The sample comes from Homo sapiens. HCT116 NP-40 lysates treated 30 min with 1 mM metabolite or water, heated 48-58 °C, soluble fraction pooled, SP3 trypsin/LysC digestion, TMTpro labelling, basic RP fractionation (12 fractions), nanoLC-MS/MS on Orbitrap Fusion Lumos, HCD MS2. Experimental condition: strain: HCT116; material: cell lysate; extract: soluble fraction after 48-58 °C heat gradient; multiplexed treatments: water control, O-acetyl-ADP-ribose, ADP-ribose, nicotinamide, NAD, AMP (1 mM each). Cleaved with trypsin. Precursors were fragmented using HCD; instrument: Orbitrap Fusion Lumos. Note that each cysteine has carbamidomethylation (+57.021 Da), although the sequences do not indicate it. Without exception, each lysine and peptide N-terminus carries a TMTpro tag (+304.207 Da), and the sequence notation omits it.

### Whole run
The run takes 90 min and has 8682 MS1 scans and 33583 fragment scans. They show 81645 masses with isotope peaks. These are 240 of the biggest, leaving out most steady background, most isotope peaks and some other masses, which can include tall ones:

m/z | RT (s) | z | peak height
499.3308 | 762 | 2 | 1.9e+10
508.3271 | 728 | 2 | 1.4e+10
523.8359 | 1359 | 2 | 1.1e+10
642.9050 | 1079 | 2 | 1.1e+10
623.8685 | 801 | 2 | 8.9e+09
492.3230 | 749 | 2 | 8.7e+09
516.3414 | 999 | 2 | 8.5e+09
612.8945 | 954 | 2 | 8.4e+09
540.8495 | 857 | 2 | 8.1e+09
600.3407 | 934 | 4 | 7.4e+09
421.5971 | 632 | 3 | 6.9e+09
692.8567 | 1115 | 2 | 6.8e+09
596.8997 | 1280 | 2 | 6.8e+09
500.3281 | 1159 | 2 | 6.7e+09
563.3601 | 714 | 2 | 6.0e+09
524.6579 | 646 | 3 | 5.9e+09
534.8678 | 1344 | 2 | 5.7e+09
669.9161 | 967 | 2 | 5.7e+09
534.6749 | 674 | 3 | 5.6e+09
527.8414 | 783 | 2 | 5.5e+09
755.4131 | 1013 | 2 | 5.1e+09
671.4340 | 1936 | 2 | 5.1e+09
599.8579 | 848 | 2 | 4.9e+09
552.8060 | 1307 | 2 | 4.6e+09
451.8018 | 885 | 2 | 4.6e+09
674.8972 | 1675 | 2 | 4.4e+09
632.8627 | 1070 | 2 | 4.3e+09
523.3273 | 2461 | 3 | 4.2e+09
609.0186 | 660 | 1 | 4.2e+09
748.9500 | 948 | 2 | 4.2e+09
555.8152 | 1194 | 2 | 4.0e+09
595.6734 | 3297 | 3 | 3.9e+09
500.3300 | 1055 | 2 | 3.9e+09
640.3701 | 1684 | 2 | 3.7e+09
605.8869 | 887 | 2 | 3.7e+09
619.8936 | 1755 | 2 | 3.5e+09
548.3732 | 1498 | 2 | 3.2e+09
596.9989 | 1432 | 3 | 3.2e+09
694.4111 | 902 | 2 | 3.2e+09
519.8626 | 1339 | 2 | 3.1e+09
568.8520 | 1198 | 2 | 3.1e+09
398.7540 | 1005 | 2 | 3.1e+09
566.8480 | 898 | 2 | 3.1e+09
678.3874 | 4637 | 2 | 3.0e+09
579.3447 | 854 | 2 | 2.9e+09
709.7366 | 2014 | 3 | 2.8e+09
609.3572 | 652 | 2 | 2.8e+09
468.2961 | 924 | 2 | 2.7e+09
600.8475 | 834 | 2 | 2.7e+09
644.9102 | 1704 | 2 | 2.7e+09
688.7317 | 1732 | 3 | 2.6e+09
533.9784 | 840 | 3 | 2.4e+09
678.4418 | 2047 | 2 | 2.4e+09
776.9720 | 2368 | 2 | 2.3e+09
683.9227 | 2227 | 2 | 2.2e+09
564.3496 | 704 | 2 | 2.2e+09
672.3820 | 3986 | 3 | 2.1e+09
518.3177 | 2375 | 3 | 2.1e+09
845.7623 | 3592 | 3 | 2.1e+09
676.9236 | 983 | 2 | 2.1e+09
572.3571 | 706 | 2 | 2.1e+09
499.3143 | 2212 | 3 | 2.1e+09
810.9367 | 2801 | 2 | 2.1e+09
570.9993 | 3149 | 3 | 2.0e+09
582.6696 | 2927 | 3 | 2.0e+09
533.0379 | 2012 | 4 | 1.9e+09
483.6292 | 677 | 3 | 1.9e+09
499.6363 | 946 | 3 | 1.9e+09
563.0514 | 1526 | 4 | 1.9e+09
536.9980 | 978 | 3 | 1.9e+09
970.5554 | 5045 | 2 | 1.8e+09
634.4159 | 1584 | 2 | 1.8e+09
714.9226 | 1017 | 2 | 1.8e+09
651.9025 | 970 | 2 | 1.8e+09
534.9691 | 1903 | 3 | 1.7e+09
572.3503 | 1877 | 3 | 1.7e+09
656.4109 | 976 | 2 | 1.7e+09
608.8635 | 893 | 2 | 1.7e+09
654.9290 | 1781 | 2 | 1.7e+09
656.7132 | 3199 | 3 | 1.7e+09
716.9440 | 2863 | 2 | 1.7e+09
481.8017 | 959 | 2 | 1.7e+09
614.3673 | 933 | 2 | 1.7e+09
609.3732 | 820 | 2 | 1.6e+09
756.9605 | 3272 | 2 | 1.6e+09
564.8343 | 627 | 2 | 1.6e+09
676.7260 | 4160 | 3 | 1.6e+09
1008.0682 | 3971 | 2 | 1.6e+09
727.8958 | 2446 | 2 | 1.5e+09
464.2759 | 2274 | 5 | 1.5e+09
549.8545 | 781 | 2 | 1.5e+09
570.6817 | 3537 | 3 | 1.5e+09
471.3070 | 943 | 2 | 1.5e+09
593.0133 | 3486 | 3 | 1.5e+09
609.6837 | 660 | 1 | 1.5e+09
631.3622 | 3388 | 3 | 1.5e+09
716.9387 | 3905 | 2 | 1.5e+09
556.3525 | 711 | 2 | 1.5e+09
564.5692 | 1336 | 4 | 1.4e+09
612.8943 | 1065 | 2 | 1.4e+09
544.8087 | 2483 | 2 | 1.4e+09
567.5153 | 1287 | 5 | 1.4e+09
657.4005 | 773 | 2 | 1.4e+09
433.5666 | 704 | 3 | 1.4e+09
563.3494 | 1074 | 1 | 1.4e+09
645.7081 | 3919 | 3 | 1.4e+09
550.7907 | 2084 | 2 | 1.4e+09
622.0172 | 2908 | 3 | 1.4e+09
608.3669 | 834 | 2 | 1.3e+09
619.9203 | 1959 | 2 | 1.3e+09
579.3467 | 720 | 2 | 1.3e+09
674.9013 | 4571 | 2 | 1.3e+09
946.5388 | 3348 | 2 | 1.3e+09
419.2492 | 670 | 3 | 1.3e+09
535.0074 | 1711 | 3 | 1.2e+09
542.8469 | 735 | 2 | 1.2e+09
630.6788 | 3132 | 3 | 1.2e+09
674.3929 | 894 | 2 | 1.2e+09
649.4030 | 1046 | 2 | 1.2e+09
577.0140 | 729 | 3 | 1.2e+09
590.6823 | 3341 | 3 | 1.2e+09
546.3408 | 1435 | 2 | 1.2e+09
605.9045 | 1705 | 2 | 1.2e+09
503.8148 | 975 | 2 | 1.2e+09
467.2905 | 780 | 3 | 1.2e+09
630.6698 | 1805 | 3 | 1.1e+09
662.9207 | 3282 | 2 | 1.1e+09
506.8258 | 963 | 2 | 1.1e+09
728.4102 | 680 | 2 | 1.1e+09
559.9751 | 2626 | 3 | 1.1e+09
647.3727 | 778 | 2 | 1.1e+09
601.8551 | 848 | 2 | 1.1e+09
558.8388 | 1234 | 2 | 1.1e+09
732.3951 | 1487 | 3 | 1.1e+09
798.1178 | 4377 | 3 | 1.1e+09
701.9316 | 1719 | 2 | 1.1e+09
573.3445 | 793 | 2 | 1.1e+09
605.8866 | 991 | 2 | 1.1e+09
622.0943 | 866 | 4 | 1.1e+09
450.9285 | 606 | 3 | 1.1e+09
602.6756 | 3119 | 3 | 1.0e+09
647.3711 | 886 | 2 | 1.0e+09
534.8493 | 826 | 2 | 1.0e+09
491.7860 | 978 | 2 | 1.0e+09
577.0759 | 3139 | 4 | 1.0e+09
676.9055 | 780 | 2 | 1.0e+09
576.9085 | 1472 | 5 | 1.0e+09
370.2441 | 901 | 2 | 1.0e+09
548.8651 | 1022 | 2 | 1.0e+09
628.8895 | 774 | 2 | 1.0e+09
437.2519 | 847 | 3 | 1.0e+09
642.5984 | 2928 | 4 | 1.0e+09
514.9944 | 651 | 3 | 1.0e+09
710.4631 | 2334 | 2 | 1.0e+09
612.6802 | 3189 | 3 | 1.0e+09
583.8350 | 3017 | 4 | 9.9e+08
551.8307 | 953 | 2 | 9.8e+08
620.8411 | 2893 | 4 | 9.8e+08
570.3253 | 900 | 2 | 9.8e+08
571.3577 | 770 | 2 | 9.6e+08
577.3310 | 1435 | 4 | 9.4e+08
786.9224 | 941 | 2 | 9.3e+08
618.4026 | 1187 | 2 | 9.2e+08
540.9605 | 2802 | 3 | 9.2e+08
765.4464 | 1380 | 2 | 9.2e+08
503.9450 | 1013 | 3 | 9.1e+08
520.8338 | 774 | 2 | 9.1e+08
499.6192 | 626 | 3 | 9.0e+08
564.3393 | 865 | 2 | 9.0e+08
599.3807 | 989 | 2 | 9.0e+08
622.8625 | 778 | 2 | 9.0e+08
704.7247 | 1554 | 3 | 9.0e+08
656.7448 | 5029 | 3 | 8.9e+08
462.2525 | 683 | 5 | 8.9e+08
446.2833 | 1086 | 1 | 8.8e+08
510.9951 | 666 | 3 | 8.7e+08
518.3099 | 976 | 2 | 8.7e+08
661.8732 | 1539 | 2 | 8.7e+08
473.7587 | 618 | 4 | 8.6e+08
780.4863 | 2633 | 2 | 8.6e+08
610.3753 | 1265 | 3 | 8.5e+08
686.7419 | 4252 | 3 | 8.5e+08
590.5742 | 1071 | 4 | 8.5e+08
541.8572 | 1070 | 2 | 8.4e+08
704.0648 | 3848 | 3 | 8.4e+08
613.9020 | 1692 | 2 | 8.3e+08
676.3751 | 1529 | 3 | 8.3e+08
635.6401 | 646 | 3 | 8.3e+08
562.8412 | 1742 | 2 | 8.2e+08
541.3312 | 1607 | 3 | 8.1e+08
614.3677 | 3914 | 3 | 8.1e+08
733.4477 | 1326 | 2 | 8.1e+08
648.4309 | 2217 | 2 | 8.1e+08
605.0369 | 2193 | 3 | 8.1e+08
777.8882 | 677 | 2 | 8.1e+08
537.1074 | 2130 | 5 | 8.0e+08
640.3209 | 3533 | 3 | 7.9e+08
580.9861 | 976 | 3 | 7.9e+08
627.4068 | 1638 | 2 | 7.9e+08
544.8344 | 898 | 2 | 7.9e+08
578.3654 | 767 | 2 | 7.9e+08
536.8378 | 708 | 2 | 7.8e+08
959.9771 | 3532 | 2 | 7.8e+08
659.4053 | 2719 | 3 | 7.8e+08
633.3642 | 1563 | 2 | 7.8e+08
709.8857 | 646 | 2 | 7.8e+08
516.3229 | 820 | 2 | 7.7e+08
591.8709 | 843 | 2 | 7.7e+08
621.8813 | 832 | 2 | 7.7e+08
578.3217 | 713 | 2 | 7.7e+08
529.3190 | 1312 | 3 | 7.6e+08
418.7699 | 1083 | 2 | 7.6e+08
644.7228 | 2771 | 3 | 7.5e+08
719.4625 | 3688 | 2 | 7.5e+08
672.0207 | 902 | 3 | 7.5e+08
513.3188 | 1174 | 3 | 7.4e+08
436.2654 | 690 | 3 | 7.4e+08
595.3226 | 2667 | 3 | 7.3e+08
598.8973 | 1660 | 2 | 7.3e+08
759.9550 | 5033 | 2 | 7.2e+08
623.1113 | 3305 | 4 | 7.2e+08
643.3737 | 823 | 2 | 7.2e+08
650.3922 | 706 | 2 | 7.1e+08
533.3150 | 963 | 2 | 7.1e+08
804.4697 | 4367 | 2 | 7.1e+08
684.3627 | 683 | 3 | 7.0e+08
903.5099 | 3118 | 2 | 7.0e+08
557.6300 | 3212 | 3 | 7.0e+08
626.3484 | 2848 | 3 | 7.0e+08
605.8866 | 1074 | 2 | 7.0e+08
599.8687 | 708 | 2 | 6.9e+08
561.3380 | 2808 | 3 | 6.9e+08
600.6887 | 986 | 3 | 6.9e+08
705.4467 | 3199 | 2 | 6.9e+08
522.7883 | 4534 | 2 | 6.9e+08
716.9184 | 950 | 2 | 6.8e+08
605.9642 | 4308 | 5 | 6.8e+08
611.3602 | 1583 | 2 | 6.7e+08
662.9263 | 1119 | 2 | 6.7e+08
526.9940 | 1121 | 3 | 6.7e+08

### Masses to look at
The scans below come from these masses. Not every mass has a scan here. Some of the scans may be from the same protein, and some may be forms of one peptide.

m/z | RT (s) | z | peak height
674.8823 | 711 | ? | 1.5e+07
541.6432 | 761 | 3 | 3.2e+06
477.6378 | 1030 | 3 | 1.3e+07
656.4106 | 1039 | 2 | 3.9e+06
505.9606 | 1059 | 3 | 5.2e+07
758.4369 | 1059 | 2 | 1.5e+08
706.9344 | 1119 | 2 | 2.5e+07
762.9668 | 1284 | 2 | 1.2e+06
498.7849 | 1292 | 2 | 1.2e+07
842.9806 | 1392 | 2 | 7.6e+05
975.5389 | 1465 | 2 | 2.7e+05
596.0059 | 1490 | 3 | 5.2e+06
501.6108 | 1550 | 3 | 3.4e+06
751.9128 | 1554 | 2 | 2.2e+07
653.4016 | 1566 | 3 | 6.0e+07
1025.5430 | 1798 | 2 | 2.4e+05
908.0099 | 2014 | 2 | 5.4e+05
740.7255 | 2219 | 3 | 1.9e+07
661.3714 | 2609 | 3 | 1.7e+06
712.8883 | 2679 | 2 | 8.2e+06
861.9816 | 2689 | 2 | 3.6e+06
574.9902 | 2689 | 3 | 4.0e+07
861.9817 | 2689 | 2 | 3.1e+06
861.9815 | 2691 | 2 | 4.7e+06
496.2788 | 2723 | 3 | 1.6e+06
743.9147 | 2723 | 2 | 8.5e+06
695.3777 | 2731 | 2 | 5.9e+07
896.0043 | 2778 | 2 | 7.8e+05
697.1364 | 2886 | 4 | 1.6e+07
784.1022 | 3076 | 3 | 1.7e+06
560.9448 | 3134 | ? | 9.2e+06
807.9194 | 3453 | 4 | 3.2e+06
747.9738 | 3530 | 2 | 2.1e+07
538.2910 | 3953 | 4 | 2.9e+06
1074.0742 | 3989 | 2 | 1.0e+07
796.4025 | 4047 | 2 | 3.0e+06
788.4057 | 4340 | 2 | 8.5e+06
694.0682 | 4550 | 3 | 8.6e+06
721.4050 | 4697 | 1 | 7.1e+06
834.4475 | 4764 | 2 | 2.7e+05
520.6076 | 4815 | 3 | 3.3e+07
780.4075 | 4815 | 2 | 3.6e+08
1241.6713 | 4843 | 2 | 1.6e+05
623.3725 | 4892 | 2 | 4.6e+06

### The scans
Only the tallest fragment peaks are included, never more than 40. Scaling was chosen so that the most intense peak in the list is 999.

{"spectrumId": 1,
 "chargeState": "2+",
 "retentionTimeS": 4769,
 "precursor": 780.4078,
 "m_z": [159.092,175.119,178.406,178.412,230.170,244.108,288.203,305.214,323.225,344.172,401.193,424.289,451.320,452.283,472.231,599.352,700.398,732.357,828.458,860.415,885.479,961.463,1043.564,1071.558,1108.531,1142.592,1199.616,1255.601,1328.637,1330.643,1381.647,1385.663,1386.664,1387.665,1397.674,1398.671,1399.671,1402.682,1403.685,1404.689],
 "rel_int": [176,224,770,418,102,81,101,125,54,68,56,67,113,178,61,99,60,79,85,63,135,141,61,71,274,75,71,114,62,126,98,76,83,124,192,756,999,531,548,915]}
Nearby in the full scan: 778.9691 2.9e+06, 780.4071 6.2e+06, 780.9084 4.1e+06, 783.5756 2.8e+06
Best match: FFTQGWAGWR (confidence 99%)
Peak identities: 159.092 W immonium, 175.119 y1, 305.214 tag ion, 344.172 y2-NH3, 401.193 y3-NH3, 424.289 a1, 452.283 b1, 472.231 y4-NH3, 599.352 b2, 700.398 b3, 732.357 y6, 828.458 b4, 860.415 y7, 885.479 b5, 961.463 y8, 1043.564 a6, 1071.558 b6, 1108.531 y9, 1142.592 b7, 1199.616 b8

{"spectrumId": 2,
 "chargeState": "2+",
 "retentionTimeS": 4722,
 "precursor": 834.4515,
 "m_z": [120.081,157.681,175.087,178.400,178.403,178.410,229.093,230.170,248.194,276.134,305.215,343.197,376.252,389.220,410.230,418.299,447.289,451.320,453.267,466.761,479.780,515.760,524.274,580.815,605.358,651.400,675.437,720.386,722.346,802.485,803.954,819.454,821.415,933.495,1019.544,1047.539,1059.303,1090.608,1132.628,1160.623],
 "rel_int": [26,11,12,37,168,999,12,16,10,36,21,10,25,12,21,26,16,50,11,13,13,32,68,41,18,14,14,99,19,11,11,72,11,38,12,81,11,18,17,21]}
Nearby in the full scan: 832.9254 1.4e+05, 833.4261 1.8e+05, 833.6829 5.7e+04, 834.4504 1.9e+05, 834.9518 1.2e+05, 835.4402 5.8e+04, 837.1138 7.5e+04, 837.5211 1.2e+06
Best match: AAGTDVNNIFQLT (confidence 99%)
Peak identities: 120.081 F immonium, 305.215 tag ion, 343.197 y3-H2O, 376.252 b1, 447.289 b2, 605.358 b4, 720.386 b5, 819.454 b6, 933.495 b7, 1019.544 a8, 1047.539 b8, 1132.628 a9, 1160.623 b9

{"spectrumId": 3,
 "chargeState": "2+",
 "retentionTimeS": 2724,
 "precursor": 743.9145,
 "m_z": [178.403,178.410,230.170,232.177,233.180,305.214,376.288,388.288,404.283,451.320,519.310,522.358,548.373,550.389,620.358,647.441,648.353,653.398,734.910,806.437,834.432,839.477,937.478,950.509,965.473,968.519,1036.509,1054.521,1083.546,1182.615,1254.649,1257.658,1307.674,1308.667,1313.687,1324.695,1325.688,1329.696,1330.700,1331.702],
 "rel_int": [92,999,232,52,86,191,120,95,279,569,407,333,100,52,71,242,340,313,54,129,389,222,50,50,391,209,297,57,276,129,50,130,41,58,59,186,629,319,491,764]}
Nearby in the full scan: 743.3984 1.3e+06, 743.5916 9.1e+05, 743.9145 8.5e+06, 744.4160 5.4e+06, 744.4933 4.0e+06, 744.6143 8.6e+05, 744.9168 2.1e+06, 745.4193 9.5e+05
Best match: VDEWMAK (confidence 99%)
Peak identities: 305.214 tag ion, 376.288 a1, 404.283 b1, 451.320 y1, 519.310 b2, 522.358 y2, 620.358 a3, 648.353 b3, 653.398 y3, 734.910 parent-H2O(2+), 806.437 a4, 834.432 b4, 839.477 y4, 937.478 a5, 950.509 y5-H2O, 965.473 b5, 968.519 y5, 1036.509 b6, 1083.546 y6

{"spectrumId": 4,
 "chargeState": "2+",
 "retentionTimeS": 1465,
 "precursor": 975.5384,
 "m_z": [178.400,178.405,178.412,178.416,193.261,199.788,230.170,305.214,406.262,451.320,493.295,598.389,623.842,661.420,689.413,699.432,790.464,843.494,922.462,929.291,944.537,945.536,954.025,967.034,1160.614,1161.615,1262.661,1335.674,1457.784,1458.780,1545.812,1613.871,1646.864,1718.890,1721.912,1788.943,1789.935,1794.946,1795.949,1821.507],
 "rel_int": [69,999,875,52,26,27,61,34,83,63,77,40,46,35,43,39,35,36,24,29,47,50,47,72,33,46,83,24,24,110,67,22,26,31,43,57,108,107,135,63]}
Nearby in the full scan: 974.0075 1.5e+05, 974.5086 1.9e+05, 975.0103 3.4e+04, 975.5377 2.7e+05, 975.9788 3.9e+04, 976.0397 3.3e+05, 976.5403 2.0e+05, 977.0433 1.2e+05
Best match: TSPVTSETGSTFK (confidence 99%)
Peak identities: 305.214 tag ion, 406.262 b1, 451.320 y1, 493.295 b2, 598.389 y2, 661.420 a4, 689.413 b4, 699.432 y3, 790.464 b5, 843.494 y5, 944.537 y6, 945.536 y6 M+1, 967.034 parent-NH3(2+), 1160.614 y8, 1161.615 y8 M+1, 1457.784 y11

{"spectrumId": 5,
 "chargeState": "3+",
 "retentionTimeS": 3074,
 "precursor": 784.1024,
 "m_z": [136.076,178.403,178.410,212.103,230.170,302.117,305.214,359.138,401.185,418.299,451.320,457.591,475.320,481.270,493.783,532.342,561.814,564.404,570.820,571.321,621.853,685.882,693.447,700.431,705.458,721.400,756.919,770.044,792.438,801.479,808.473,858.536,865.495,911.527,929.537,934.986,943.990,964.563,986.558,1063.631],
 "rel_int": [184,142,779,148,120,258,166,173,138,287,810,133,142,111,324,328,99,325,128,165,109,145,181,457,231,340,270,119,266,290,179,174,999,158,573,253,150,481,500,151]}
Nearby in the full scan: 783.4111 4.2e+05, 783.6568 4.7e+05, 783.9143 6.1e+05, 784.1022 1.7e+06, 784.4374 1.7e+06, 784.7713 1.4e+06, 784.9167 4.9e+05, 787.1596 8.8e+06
Best match: IGGPATQGPGM(ox)VVGDELK (confidence 95%)
Peak identities: 212.103 GGP internal, 302.117 PGM(ox) internal, 305.214 tag ion, 359.138 GPGM(ox) internal, 401.185 PGM(ox)V internal, 418.299 b1, 451.320 y1, 475.320 b2, 532.342 b3, 564.404 y2, 693.447 y3, 700.431 b5, 801.479 b6, 808.473 y4, 865.495 y5, 911.527 b7-H2O, 929.537 b7, 964.563 y6, 986.558 b8, 1063.631 y7

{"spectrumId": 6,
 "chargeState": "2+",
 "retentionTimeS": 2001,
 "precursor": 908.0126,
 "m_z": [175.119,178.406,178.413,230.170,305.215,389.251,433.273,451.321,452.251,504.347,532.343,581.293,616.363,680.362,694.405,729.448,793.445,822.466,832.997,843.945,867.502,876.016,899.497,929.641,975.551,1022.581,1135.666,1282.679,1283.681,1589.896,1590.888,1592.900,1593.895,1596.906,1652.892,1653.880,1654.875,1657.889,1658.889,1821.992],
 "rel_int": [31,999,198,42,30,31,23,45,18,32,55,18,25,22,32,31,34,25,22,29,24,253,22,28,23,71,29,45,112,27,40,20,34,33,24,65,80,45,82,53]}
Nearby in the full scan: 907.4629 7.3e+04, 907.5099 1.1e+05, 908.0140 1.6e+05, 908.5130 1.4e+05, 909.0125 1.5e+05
Best match: M(ox)EVISLQNEK (confidence 90%)
Peak identities: 305.215 tag ion, 451.321 y1, 452.251 b1, 581.293 b2, 616.363 b3-CH4SO, 680.362 b3, 694.405 y3, 729.448 b4-CH4SO, 793.445 b4, 822.466 y4, 876.016 parent-CH4SO(2+), 899.497 parent-NH3(2+), 975.551 b6-H2O, 1022.581 y6, 1135.666 y7

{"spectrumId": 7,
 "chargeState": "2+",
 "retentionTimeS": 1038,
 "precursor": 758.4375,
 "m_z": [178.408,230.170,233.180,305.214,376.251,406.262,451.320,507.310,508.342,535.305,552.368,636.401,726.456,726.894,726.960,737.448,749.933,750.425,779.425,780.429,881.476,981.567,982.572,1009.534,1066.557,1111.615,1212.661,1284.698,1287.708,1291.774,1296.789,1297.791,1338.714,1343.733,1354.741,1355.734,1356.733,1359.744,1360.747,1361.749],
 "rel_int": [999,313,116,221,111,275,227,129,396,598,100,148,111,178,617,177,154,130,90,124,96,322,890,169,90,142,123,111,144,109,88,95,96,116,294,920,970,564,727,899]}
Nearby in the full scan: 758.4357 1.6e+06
Best match: TEPFTQGK (confidence 99%)
Peak identities: 305.214 tag ion, 406.262 b1, 451.320 y1, 507.310 a2, 508.342 y2, 535.305 b2, 636.401 y3, 737.448 y4, 779.425 b4, 981.567 y6

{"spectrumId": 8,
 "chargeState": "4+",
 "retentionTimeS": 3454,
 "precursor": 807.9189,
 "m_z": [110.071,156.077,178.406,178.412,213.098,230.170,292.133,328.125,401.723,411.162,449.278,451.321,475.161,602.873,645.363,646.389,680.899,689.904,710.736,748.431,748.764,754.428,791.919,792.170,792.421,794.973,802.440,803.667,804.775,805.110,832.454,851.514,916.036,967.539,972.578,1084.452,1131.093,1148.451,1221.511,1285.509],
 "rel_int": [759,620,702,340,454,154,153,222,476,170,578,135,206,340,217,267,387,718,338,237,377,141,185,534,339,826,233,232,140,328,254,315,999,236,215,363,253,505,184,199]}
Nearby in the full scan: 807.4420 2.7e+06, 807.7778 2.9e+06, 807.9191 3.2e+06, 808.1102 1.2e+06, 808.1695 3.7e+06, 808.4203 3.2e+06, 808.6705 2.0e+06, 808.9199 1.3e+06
Best match: CKPPLSSPILELHSEDTLQM(ox)DGH (confidence 99%)
Peak identities: 110.071 H immonium, 156.077 y1, 213.098 y2, 328.125 y3, 411.162 y4-CH4SO, 449.278 b2(2+), 475.161 y4, 602.873 b5(2+), 646.389 b6(2+), 680.899 b7-H2O(2+), 689.904 b7(2+), 791.919 parent-CH4SO(4+), 792.170 parent-CH4SO(4+) M+1, 792.421 parent-CH4SO(4+) M+2, 794.973 b9(2+), 803.667 parent-NH3(4+), 804.775 b16(3+), 805.110 b16(3+) M+1, 851.514 b10(2+), 916.036 b11(2+), 972.578 b12(2+), 1084.452 y10-CH4SO, 1148.451 y10, 1221.511 y11-CH4SO, 1285.509 y11

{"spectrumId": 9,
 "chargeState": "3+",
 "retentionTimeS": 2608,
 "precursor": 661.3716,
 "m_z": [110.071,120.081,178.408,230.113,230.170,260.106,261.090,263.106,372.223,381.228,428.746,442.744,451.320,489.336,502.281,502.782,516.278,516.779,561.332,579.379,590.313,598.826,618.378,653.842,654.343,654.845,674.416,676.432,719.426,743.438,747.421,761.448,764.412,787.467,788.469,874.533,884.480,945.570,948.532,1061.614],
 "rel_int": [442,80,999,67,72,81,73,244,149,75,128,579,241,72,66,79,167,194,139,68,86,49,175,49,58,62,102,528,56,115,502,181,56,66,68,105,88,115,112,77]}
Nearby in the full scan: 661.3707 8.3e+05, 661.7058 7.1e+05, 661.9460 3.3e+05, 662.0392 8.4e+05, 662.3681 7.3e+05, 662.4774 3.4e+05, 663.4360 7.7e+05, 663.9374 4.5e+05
Best match: AIEEHFFQPQK (confidence 99%)
Peak identities: 110.071 H immonium, 120.081 F immonium, 442.744 b5(2+), 451.320 y1, 489.336 b2, 516.278 b6(2+), 516.779 b6(2+) M+1, 579.379 y2, 618.378 b3, 653.842 b8(2+), 654.343 b8(2+) M+1, 654.845 b8(2+) M+2, 676.432 y3, 719.426 a4, 747.421 b4, 787.467 y4-NH3, 884.480 b5

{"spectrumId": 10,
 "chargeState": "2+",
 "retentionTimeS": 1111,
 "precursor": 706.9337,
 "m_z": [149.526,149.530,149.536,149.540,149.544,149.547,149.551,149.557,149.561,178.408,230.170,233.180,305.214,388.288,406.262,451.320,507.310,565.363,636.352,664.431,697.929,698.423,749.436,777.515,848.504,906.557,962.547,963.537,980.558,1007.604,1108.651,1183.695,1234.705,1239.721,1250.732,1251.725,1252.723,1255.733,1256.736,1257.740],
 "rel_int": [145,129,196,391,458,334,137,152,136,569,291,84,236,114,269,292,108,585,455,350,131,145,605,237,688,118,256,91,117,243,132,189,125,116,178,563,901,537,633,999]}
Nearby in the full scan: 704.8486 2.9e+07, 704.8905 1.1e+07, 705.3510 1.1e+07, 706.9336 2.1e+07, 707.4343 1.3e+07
Best match: TTELVNK (confidence 99%)
Peak identities: 305.214 tag ion, 406.262 b1, 451.320 y1, 507.310 b2, 565.363 y2, 636.352 b3, 664.431 y3, 697.929 parent-H2O(2+), 698.423 parent-NH3(2+), 749.436 b4, 777.515 y4, 848.504 b5, 906.557 y5, 962.547 b6, 1007.604 y6

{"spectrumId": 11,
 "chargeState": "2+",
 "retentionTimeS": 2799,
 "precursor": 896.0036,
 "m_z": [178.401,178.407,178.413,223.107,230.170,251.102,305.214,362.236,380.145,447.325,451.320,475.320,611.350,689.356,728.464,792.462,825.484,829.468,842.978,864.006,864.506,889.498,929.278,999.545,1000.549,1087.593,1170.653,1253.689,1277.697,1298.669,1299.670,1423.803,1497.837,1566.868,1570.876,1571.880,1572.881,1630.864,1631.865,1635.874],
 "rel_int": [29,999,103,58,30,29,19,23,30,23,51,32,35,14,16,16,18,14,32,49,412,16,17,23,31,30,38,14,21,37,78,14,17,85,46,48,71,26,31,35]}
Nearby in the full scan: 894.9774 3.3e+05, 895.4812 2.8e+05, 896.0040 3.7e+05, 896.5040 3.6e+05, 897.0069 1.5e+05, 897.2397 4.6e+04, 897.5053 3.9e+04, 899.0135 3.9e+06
Best match: GLM(ox)GISSTLCK (confidence 90%)
Peak identities: 305.214 tag ion, 362.236 b1, 447.325 a2, 451.320 y1, 475.320 b2, 611.350 y2, 728.464 b5-CH4SO, 792.462 b5, 825.484 y4, 864.006 parent-CH4SO(2+), 999.545 y6, 1298.669 y9-H2O, 1299.670 y9-NH3

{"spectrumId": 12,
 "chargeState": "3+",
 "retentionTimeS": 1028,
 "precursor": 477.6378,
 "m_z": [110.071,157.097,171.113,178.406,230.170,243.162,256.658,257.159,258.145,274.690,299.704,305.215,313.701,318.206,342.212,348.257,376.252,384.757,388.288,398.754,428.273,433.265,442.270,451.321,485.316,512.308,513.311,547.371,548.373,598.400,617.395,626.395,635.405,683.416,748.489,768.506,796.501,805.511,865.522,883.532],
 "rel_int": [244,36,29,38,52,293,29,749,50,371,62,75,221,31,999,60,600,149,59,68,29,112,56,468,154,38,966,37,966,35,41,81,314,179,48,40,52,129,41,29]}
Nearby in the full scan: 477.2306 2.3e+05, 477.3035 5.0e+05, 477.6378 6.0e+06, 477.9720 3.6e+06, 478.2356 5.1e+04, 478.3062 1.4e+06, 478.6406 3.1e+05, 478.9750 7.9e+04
Best match: AHLGLSPK (confidence 99%)
Peak identities: 110.071 H immonium, 171.113 LG internal, 257.159 b2(2+), 258.145 GLS internal, 274.690 y2(2+), 305.215 tag ion, 313.701 b3(2+), 318.206 y3(2+), 342.212 b4(2+), 348.257 a1, 376.252 b1, 398.754 b5(2+), 433.265 b6-H2O(2+), 442.270 b6(2+), 451.321 y1, 485.316 a2, 513.311 b2, 548.373 y2, 598.400 a3, 617.395 y3-H2O, 626.395 b3, 635.405 y3, 683.416 b4, 748.489 y4, 768.506 a5, 796.501 b5, 805.511 y5, 865.522 b6-H2O, 883.532 b6

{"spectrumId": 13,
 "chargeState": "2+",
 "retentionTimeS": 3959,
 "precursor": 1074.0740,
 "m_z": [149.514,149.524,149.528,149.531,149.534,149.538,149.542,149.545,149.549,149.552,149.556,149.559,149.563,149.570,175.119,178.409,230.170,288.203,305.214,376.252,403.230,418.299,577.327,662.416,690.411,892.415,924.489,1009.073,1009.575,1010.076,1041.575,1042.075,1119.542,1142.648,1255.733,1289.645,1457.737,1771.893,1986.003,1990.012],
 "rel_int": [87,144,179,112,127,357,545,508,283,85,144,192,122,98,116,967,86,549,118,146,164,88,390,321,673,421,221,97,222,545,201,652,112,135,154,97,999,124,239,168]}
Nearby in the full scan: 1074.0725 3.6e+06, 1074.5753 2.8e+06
Best match: AGSGIPAGINIPNYDDLR (confidence 99%)
Peak identities: 175.119 y1, 288.203 y2, 305.214 tag ion, 376.252 b1, 403.230 y3, 577.327 b4, 662.416 a5, 690.411 b5, 892.415 y7, 1119.542 y9, 1142.648 b10, 1255.733 b11, 1289.645 y11, 1457.737 y13, 1771.893 y17

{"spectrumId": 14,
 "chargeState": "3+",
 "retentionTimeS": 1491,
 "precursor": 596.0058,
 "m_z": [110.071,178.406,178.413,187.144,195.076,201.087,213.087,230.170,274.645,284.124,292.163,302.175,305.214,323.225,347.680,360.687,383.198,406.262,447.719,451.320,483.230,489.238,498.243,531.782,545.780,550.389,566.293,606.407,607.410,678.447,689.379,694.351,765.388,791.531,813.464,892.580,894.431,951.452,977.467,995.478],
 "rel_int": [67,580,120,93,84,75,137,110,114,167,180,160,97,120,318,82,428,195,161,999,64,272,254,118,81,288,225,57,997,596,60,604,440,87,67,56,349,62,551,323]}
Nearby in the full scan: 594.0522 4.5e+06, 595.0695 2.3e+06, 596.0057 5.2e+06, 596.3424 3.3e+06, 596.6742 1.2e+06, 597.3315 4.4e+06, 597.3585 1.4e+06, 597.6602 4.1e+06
Best match: TCQAETLAGVK (confidence 99%)
Peak identities: 201.087 AE internal, 305.214 tag ion, 406.262 b1, 451.320 y1, 550.389 y2, 566.293 b2, 607.410 y3, 678.447 y4, 694.351 b3, 765.388 b4, 791.531 y5, 892.580 y6, 894.431 b5, 977.467 b6-H2O, 995.478 b6

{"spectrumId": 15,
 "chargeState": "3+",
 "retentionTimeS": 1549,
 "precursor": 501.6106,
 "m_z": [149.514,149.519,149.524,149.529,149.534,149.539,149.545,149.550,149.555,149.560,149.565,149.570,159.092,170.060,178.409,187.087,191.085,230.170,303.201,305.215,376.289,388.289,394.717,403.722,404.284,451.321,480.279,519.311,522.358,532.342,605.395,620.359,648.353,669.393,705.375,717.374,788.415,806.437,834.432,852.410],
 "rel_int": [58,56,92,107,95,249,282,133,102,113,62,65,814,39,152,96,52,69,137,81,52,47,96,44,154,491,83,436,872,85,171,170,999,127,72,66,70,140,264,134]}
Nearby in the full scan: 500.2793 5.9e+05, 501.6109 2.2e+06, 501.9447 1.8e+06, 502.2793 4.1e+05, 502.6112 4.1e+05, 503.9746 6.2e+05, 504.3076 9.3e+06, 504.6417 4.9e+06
Against scan 3, the neutral mass is about 16.00 Da heavier. The peaks in common include scan 3's b1, b2, b3, b4, y1 and y2. Shifted by that mass: scan 3's y3 to 669.393.
Best match: VDEWM(ox)AK (confidence 99%)
Peak identities: 159.092 W immonium, 305.215 tag ion, 376.289 a1, 404.284 b1, 451.321 y1, 480.279 parent-CH4SO(3+), 519.311 b2, 522.358 y2, 605.395 y3-CH4SO, 620.359 a3, 648.353 b3, 669.393 y3, 806.437 a4, 834.432 b4

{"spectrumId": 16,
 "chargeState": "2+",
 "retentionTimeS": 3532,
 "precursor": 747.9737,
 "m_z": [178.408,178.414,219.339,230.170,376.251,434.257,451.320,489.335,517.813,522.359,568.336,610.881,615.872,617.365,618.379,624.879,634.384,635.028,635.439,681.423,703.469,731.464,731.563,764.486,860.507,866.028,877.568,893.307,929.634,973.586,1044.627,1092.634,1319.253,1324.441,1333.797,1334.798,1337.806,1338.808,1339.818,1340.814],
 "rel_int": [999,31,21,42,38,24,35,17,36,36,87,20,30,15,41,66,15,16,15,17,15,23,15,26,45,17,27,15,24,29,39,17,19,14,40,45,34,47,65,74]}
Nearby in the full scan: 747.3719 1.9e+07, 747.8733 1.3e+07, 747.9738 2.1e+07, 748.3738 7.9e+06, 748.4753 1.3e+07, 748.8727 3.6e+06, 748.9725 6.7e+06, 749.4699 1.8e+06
Best match: AIEIELAK (confidence 99%)
Peak identities: 376.251 b1, 451.320 y1, 489.335 b2, 522.359 y2, 618.379 b3, 635.439 y3, 703.469 a4, 731.464 b4, 764.486 y4, 860.507 b5, 877.568 y5, 973.586 b6, 1044.627 b7

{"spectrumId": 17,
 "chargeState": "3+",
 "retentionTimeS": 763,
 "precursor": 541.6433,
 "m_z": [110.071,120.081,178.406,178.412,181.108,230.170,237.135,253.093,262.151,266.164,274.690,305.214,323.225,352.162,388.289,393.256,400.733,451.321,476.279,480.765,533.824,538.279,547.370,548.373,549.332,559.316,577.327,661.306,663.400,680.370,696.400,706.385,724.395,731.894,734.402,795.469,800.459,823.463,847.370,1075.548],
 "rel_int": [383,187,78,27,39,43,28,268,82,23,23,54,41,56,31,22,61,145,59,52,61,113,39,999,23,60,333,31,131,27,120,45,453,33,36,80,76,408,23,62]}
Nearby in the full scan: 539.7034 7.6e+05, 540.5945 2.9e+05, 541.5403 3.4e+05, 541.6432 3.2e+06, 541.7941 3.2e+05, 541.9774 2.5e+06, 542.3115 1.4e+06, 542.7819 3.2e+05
Best match: GNTFVHDPK (confidence 99%)
Peak identities: 110.071 H immonium, 120.081 F immonium, 237.135 VH internal, 253.093 HD internal, 274.690 y2(2+), 305.214 tag ion, 352.162 VHD internal, 400.733 y4(2+), 451.321 y1, 476.279 b2, 480.765 b6(2+), 538.279 b7(2+), 548.373 y2, 549.332 a3, 559.316 b3-H2O, 577.327 b3, 663.400 y3, 696.400 a4, 706.385 b4-H2O, 724.395 b4, 795.469 a5, 800.459 y4, 823.463 b5, 1075.548 b7

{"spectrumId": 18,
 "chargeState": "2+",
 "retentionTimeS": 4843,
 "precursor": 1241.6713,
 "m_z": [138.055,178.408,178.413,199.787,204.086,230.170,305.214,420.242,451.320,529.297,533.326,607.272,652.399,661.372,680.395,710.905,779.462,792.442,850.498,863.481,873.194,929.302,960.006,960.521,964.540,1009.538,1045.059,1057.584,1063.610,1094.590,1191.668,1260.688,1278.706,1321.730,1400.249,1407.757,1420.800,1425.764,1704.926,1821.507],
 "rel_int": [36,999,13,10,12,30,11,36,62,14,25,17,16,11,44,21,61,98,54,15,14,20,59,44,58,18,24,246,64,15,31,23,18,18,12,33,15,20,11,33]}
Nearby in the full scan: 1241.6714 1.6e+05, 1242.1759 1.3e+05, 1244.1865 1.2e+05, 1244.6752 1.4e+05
Best match: DLFVANVQSFPPAPEDK (confidence 90%)
Peak identities: 305.214 tag ion, 420.242 b1, 451.320 y1, 533.326 b2, 607.272 PPAPED internal, 652.399 a3, 680.395 b3, 779.462 b4, 792.442 y4, 850.498 b5, 863.481 y5, 964.540 b6, 1057.584 y7, 1063.610 b7, 1191.668 b8, 1260.688 b9-H2O, 1278.706 b9, 1407.757 b10-H2O, 1425.764 b10

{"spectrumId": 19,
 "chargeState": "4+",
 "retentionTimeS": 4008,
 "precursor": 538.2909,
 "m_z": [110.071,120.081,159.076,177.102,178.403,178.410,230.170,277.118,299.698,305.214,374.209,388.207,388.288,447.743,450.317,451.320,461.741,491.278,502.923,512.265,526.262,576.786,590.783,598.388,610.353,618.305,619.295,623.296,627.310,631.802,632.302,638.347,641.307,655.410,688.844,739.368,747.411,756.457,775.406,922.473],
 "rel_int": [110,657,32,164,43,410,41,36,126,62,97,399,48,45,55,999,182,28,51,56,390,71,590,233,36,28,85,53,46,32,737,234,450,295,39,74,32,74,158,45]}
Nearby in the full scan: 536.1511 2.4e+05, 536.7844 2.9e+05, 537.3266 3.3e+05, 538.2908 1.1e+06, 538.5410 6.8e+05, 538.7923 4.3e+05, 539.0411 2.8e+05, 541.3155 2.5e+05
Best match: EGFHFEETLTGFK (confidence 99%)
Peak identities: 110.071 H immonium, 120.081 F immonium, 159.076 TG internal, 277.118 FE internal, 299.698 y2(2+), 305.214 tag ion, 388.207 b4(2+), 451.320 y1, 461.741 b5(2+), 491.278 b2, 526.262 b6(2+), 590.783 b7(2+), 598.388 y2, 610.353 a3, 632.302 b8-H2O(2+), 638.347 b3, 641.307 b8(2+), 655.410 y3, 688.844 b9-H2O(2+), 739.368 b10-H2O(2+), 747.411 a4, 756.457 y4, 775.406 b4, 922.473 b5

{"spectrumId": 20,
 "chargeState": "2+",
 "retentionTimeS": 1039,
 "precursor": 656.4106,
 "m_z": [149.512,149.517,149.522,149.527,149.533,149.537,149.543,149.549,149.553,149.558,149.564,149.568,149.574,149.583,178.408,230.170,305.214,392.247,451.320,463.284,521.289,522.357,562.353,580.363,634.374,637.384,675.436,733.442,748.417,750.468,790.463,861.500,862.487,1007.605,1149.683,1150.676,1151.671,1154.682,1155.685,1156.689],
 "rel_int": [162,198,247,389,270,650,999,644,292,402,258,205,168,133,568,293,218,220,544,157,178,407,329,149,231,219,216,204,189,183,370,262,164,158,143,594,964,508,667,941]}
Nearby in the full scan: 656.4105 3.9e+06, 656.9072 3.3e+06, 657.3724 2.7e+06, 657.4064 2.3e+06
Best match: SAVIDAK (confidence 99%)
Peak identities: 305.214 tag ion, 392.247 b1, 451.320 y1, 463.284 b2, 522.357 y2, 562.353 b3, 637.384 y3, 675.436 b4, 733.442 y4-NH3, 750.468 y4, 790.463 b5, 861.500 b6

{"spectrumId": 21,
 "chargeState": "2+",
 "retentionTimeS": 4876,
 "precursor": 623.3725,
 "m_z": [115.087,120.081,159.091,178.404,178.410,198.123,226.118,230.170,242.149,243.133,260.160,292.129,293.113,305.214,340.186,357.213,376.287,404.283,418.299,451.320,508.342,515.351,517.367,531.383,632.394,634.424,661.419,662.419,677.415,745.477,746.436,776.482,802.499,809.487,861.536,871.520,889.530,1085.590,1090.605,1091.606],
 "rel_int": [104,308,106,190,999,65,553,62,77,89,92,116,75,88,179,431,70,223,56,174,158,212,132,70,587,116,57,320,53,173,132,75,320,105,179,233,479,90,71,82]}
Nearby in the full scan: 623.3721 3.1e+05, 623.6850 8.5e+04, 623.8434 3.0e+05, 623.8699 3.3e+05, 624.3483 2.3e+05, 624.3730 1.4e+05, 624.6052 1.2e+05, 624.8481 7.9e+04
Best match: VLDLGSPQL (confidence 99%)
Peak identities: 242.149 y2-H2O, 243.133 y2-NH3, 260.160 y2, 305.214 tag ion, 340.186 y3-NH3, 357.213 y3, 376.287 a1, 404.283 b1, 517.367 b2, 632.394 b3, 745.477 b4, 802.499 b5, 861.536 a6, 871.520 b6-H2O, 889.530 b6

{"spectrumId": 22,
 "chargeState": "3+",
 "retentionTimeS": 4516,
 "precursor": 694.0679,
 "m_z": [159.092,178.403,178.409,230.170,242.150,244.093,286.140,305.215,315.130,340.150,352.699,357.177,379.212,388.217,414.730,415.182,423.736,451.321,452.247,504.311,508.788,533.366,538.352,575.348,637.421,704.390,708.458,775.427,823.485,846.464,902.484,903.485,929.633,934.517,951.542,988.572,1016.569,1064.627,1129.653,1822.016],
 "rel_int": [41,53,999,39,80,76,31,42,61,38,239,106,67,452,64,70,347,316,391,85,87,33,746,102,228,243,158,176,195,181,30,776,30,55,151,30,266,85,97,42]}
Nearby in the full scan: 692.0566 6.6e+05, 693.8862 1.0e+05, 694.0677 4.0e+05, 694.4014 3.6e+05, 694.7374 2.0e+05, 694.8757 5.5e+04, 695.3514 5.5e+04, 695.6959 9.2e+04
Best match: GAAAEAAGILQDAVSK (confidence 99%)
Peak identities: 242.150 LQ internal, 244.093 QD internal, 286.140 DAV internal, 305.215 tag ion, 315.130 QDA internal, 357.177 LQD internal, 451.321 y1, 504.311 b3, 538.352 y2, 575.348 b4, 637.421 y3, 704.390 b5, 708.458 y4, 775.427 b6, 823.485 y5, 846.464 b7, 903.485 b8, 934.517 y6-NH3, 951.542 y6, 988.572 a9, 1016.569 b9, 1064.627 y7, 1129.653 b10

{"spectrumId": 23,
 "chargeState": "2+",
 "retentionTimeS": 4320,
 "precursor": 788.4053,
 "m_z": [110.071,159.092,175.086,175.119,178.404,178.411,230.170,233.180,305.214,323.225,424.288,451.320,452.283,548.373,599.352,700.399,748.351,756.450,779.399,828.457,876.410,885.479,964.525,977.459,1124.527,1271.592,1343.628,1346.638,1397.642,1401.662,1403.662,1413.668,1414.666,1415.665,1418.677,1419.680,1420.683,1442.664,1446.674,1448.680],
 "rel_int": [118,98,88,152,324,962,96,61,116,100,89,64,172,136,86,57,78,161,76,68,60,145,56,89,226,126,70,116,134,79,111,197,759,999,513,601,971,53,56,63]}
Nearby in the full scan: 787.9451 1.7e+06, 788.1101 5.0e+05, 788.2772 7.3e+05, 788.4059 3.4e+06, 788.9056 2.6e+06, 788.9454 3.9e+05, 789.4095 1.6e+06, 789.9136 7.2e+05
Best match: FFTQGW(ox)AGWR (confidence 35%); else FFTQGWAGW(ox)R (confidence 35%)
The doubt is over which residue is modified.
Peak identities (first sequence): 159.092 W immonium, 175.119 y1, 305.214 tag ion, 424.288 a1, 452.283 b1, 599.352 b2, 700.399 b3, 748.351 y6, 779.399 parent-H2O(2+), 828.457 b4, 876.410 y7, 885.479 b5, 977.459 y8, 1124.527 y9

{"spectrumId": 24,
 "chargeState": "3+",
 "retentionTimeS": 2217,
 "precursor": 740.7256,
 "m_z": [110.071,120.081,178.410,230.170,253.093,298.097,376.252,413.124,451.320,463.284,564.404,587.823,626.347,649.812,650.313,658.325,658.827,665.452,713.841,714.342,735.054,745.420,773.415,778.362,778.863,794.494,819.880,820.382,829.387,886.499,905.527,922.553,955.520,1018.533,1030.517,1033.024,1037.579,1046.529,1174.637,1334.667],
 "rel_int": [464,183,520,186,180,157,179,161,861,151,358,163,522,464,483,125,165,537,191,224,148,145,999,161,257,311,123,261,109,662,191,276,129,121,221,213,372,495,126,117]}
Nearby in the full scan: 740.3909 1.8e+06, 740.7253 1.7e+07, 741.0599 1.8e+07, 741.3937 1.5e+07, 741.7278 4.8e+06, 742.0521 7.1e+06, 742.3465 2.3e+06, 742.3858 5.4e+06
Best match: ASYFICHDQETIK (confidence 99%)
Peak identities: 110.071 H immonium, 120.081 F immonium, 253.093 HD internal, 298.097 CH internal, 376.252 b1, 413.124 CHD internal, 451.320 y1, 463.284 b2, 564.404 y2, 587.823 y7(2+), 626.347 b3, 649.812 b8(2+), 650.313 b8(2+) M+1, 658.827 y8-H2O(2+), 665.452 y3, 713.841 b9(2+), 714.342 b9(2+) M+1, 735.054 parent-NH3(3+), 745.420 a4, 773.415 b4, 778.362 b10(2+), 778.863 b10(2+) M+1, 794.494 y4, 819.880 b11-H2O(2+), 886.499 b5, 905.527 y5-NH3, 922.553 y5, 1018.533 a6, 1037.579 y6, 1046.529 b6, 1174.637 y7, 1334.667 y8

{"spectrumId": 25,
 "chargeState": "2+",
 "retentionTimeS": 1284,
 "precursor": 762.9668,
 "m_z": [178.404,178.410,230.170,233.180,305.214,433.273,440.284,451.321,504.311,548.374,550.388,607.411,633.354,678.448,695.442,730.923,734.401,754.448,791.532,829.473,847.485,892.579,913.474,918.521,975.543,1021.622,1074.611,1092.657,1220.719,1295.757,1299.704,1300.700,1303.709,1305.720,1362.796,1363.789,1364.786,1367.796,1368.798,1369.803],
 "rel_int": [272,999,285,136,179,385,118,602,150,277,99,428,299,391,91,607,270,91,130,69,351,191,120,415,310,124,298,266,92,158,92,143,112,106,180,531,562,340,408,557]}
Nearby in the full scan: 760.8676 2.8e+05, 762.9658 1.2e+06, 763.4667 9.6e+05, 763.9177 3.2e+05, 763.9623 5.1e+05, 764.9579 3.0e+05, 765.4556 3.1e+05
Compared with scan 14, this peptide measures about 261.08 Da lighter. Recurring here: that scan's y1, y2, y3, y4, y5 and y6. Moved by the same mass: scan 14's b3 to 433.273 (b1 here), b4 to 504.311 (b2 here), b5 to 633.354 (b3 here), b6 to 734.401 (b4 here).
Best match: QAETLAGVK (confidence 99%)
Peak identities: 305.214 tag ion, 433.273 b1, 451.321 y1, 504.311 b2, 550.388 y2, 607.411 y3, 633.354 b3, 678.448 y4, 734.401 b4, 754.448 parent-NH3(2+), 791.532 y5, 829.473 b5-H2O, 847.485 b5, 892.579 y6, 918.521 b6, 975.543 b7, 1021.622 y7, 1074.611 b8, 1092.657 y8

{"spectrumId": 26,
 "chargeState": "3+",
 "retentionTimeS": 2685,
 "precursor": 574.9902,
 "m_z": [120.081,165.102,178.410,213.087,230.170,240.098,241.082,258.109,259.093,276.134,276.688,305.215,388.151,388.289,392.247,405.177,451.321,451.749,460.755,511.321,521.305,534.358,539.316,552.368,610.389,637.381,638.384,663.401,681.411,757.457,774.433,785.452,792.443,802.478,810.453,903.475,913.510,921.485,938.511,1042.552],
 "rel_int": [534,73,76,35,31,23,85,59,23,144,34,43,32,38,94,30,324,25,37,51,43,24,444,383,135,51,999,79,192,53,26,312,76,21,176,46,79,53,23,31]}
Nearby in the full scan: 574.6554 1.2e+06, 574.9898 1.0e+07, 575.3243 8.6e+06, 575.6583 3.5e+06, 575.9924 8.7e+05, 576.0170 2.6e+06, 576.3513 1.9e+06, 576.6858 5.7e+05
Best match: SFVFQEETK (confidence 99%)
Peak identities: 120.081 F immonium, 240.098 QE-H2O internal, 241.082 EE-H2O internal, 258.109 QE internal, 259.093 EE internal, 276.134 FQ internal, 276.688 y2(2+), 305.215 tag ion, 392.247 b1, 405.177 FQE internal, 451.321 y1, 460.755 y5-H2O(2+), 511.321 a2, 521.305 b2-H2O, 534.358 y2-H2O, 539.316 b2, 552.368 y2, 610.389 a3, 638.384 b3, 663.401 y3-H2O, 681.411 y3, 757.457 a4, 785.452 b4, 792.443 y4-H2O, 810.453 y4, 913.510 b5, 921.485 y5-NH3, 938.511 y5, 1042.552 b6

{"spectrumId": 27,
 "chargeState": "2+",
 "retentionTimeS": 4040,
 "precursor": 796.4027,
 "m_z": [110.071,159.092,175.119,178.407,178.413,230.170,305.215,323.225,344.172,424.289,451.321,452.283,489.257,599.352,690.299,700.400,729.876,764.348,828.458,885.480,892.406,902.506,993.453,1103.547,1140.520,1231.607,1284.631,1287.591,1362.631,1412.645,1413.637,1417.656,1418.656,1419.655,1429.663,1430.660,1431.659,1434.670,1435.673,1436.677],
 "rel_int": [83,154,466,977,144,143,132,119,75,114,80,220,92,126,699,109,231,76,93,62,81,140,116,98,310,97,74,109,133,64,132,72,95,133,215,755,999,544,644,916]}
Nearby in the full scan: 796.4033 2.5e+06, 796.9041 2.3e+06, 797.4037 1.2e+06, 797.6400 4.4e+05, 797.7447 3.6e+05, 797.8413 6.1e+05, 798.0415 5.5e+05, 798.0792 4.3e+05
Compared with scan 1, this peptide measures about 31.99 Da heavier. Recurring here: that scan's b1, b2, b3, b4, b5 and y1. Shifted by that mass: scan 1's b6 to 1103.547, b8 to 1231.607, y6 to 764.348, y7 to 892.406, y8 to 993.453.
Best match: FFTQGW(diox)AGWR (confidence 90%)
Peak identities: 159.092 W immonium, 175.119 y1, 305.215 tag ion, 344.172 y2-NH3, 424.289 a1, 452.283 b1, 489.257 y4, 599.352 b2, 690.299 y5-NH3, 700.400 b3, 764.348 y6, 828.458 b4, 885.480 b5, 892.406 y7, 993.453 y8, 1103.547 b6, 1140.520 y9, 1231.607 b8

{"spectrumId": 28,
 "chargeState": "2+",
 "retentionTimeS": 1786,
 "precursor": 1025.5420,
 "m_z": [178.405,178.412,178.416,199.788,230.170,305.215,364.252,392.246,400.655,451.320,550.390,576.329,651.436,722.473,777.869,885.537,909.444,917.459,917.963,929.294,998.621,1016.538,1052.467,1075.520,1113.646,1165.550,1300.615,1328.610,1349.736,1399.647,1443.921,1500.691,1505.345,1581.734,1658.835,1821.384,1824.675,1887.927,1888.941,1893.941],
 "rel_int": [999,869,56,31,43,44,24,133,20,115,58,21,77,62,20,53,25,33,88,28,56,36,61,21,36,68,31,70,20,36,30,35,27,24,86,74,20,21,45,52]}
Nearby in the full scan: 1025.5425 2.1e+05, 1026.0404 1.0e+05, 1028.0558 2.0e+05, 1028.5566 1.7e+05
Best match: SPSSCNDLYATVK (confidence 99%)
Peak identities: 305.215 tag ion, 364.252 a1, 392.246 b1, 451.320 y1, 550.390 y2, 576.329 b3, 651.436 y3, 722.473 y4, 885.537 y5, 998.621 y6, 1016.538 parent-H2O(2+), 1052.467 b7, 1113.646 y7, 1165.550 b8, 1300.615 a9, 1328.610 b9, 1399.647 b10, 1500.691 b11, 1658.835 y12

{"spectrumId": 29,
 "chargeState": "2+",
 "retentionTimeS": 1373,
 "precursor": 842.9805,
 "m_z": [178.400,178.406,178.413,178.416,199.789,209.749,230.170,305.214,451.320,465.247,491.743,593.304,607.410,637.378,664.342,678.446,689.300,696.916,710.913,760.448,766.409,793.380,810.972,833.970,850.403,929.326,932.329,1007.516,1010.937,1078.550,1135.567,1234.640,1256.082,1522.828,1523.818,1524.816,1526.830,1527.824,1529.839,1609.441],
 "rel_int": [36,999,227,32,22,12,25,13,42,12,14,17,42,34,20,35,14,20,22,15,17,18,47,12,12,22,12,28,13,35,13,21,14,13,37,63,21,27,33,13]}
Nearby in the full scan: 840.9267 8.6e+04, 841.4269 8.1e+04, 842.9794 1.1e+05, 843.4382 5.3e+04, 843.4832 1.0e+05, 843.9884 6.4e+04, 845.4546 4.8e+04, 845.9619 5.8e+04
Compared with scan 14, this peptide measures about 101.05 Da lighter. The peaks in common include that scan's y1, y3 and y4. Moved by the same mass: that scan's b2 to 465.247 (b1 here), b3 to 593.304 (b2 here), b4 to 664.342 (b3 here), b5 to 793.380 (b4 here).
Best match: CQAETLAGVK (confidence 90%)
Peak identities: 305.214 tag ion, 451.320 y1, 465.247 b1, 593.304 b2, 607.410 y3, 664.342 b3, 678.446 y4, 793.380 b4, 833.970 parent-H2O(2+), 1007.516 b6, 1078.550 b7, 1135.567 b8, 1234.640 b9

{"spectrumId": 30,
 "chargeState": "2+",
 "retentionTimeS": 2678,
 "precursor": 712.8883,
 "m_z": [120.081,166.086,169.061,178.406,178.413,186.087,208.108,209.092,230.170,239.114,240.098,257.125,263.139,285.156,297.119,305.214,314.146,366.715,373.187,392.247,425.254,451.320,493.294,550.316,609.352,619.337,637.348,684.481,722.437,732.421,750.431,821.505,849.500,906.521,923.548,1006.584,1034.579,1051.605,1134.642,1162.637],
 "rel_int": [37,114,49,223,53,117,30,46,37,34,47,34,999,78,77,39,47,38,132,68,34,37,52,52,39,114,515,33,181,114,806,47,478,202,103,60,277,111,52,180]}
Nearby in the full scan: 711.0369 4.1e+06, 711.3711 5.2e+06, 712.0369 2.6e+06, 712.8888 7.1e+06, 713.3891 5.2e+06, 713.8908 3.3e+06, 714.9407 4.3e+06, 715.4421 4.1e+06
Best match: STGSIVGQQPF (confidence 99%)
Peak identities: 120.081 F immonium, 166.086 y1, 186.087 GQ internal, 257.125 QQ internal, 263.139 y2, 285.156 VGQ internal, 305.214 tag ion, 314.146 GQQ internal, 373.187 y3-H2O, 392.247 b1, 493.294 b2, 550.316 b3, 609.352 a4, 619.337 b4-H2O, 637.348 b4, 722.437 a5, 732.421 b5-H2O, 750.431 b5, 821.505 a6, 849.500 b6, 906.521 b7, 1006.584 a8, 1034.579 b8, 1134.642 a9, 1162.637 b9

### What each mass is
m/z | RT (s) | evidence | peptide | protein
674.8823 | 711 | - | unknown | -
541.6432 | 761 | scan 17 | GNTFVHDPK | RAD50
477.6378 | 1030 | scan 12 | AHLGLSPK | DNPEP
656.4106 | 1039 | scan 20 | SAVIDAK | ALDH4A1
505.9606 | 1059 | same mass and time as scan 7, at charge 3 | TEPFTQGK | AKAP12
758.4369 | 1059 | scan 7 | TEPFTQGK | AKAP12
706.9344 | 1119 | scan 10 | TTELVNK | RAD50
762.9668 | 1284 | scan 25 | QAETLAGVK | AKAP12
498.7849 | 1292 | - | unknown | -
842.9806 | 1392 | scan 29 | CQAETLAGVK | AKAP12
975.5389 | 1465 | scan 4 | TSPVTSETGSTFK | AKAP12
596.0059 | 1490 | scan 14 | TCQAETLAGVK | AKAP12
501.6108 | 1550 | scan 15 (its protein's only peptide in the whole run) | VDEWM(ox)AK | ERI3 (rests on one peptide)
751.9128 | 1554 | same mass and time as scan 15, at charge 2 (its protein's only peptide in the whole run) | VDEWM(ox)AK | ERI3 (rests on one peptide)
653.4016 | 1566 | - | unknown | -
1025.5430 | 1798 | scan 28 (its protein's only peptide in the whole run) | SPSSCNDLYATVK | PAG1 (rests on one peptide)
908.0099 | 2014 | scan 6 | M(ox)EVISLQNEK | RAD50
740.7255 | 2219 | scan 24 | ASYFICHDQETIK | PGM2
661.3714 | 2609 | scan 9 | AIEEHFFQPQK | PGM2
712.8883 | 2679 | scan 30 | STGSIVGQQPF | ALDH4A1
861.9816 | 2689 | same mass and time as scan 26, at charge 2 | SFVFQEETK | AKAP12
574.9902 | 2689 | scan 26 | SFVFQEETK | AKAP12
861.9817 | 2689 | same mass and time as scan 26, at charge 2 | SFVFQEETK | AKAP12
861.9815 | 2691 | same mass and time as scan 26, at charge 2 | SFVFQEETK | AKAP12
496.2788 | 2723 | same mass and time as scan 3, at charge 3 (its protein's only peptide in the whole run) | VDEWMAK | ERI3 (rests on one peptide)
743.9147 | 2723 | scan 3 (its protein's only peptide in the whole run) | VDEWMAK | ERI3 (rests on one peptide)
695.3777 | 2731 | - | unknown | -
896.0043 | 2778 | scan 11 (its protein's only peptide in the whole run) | GLM(ox)GISSTLCK | NFKBIE (rests on one peptide)
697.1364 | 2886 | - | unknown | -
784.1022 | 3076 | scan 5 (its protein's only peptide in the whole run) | IGGPATQGPGM(ox)VVGDELK | SEC23A (rests on one peptide)
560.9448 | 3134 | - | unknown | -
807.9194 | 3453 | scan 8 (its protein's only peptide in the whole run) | CKPPLSSPILELHSEDTLQM(ox)DGH | LCMT1 (rests on one peptide)
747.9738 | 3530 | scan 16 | AIEIELAK | DST
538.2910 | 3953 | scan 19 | EGFHFEETLTGFK | PGM2
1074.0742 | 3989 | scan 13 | AGSGIPAGINIPNYDDLR | DPP3
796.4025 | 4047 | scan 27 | FFTQGW(diox)AGWR | AKAP12
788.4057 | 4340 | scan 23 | FFTQGW(ox)AGWR (only a guess) | AKAP12, if the peptide is right
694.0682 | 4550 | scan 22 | GAAAEAAGILQDAVSK | HIP1R
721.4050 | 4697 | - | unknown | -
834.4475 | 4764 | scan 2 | AAGTDVNNIFQLT | HIP1R
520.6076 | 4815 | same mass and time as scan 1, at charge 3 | FFTQGWAGWR | AKAP12
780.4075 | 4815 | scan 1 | FFTQGWAGWR | AKAP12
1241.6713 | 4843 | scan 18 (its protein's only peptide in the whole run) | DLFVANVQSFPPAPEDK | ARRB1 (rests on one peptide)
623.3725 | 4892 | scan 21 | VLDLGSPQL | DNPEP

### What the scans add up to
- Scans 1, 4, 7, 14, 25, 26, 27 and 29: 7 peptides of A-kinase anchor protein 12 (AKAP12, Q02952). These scans cover residues 285-297, 299-308, 1103-1110, 1138-1148 and 1226-1234 of its 1782 residues. Scan 23 may belong here too.
- Scans 2 and 22: 2 peptides of Huntingtin-interacting protein 1-related protein (HIP1R, O75146). These scans cover residues 164-176 and 626-641 of its 1068 residues.
- Scans 6, 10 and 17: 3 peptides of DNA repair protein RAD50 (RAD50, Q92878). These scans cover residues 63-71, 502-511 and 1113-1119 of its 1312 residues.
- Scans 9, 19 and 24: 3 peptides of Phosphopentomutase (PGM2, Q96G03). These scans cover residues 391-403, 479-491 and 594-604 of its 612 residues.
- Scans 12 and 21: 2 peptides of Aspartyl aminopeptidase (DNPEP, Q9ULA0). These scans cover residues 236-243 and 439-447 of its 485 residues.
- Scans 20 and 30: 2 peptides of Delta-1-pyrroline-5-carboxylate dehydrogenase, mitochondrial (ALDH4A1, P30038). These scans cover residues 389-395 and 510-520 of its 563 residues.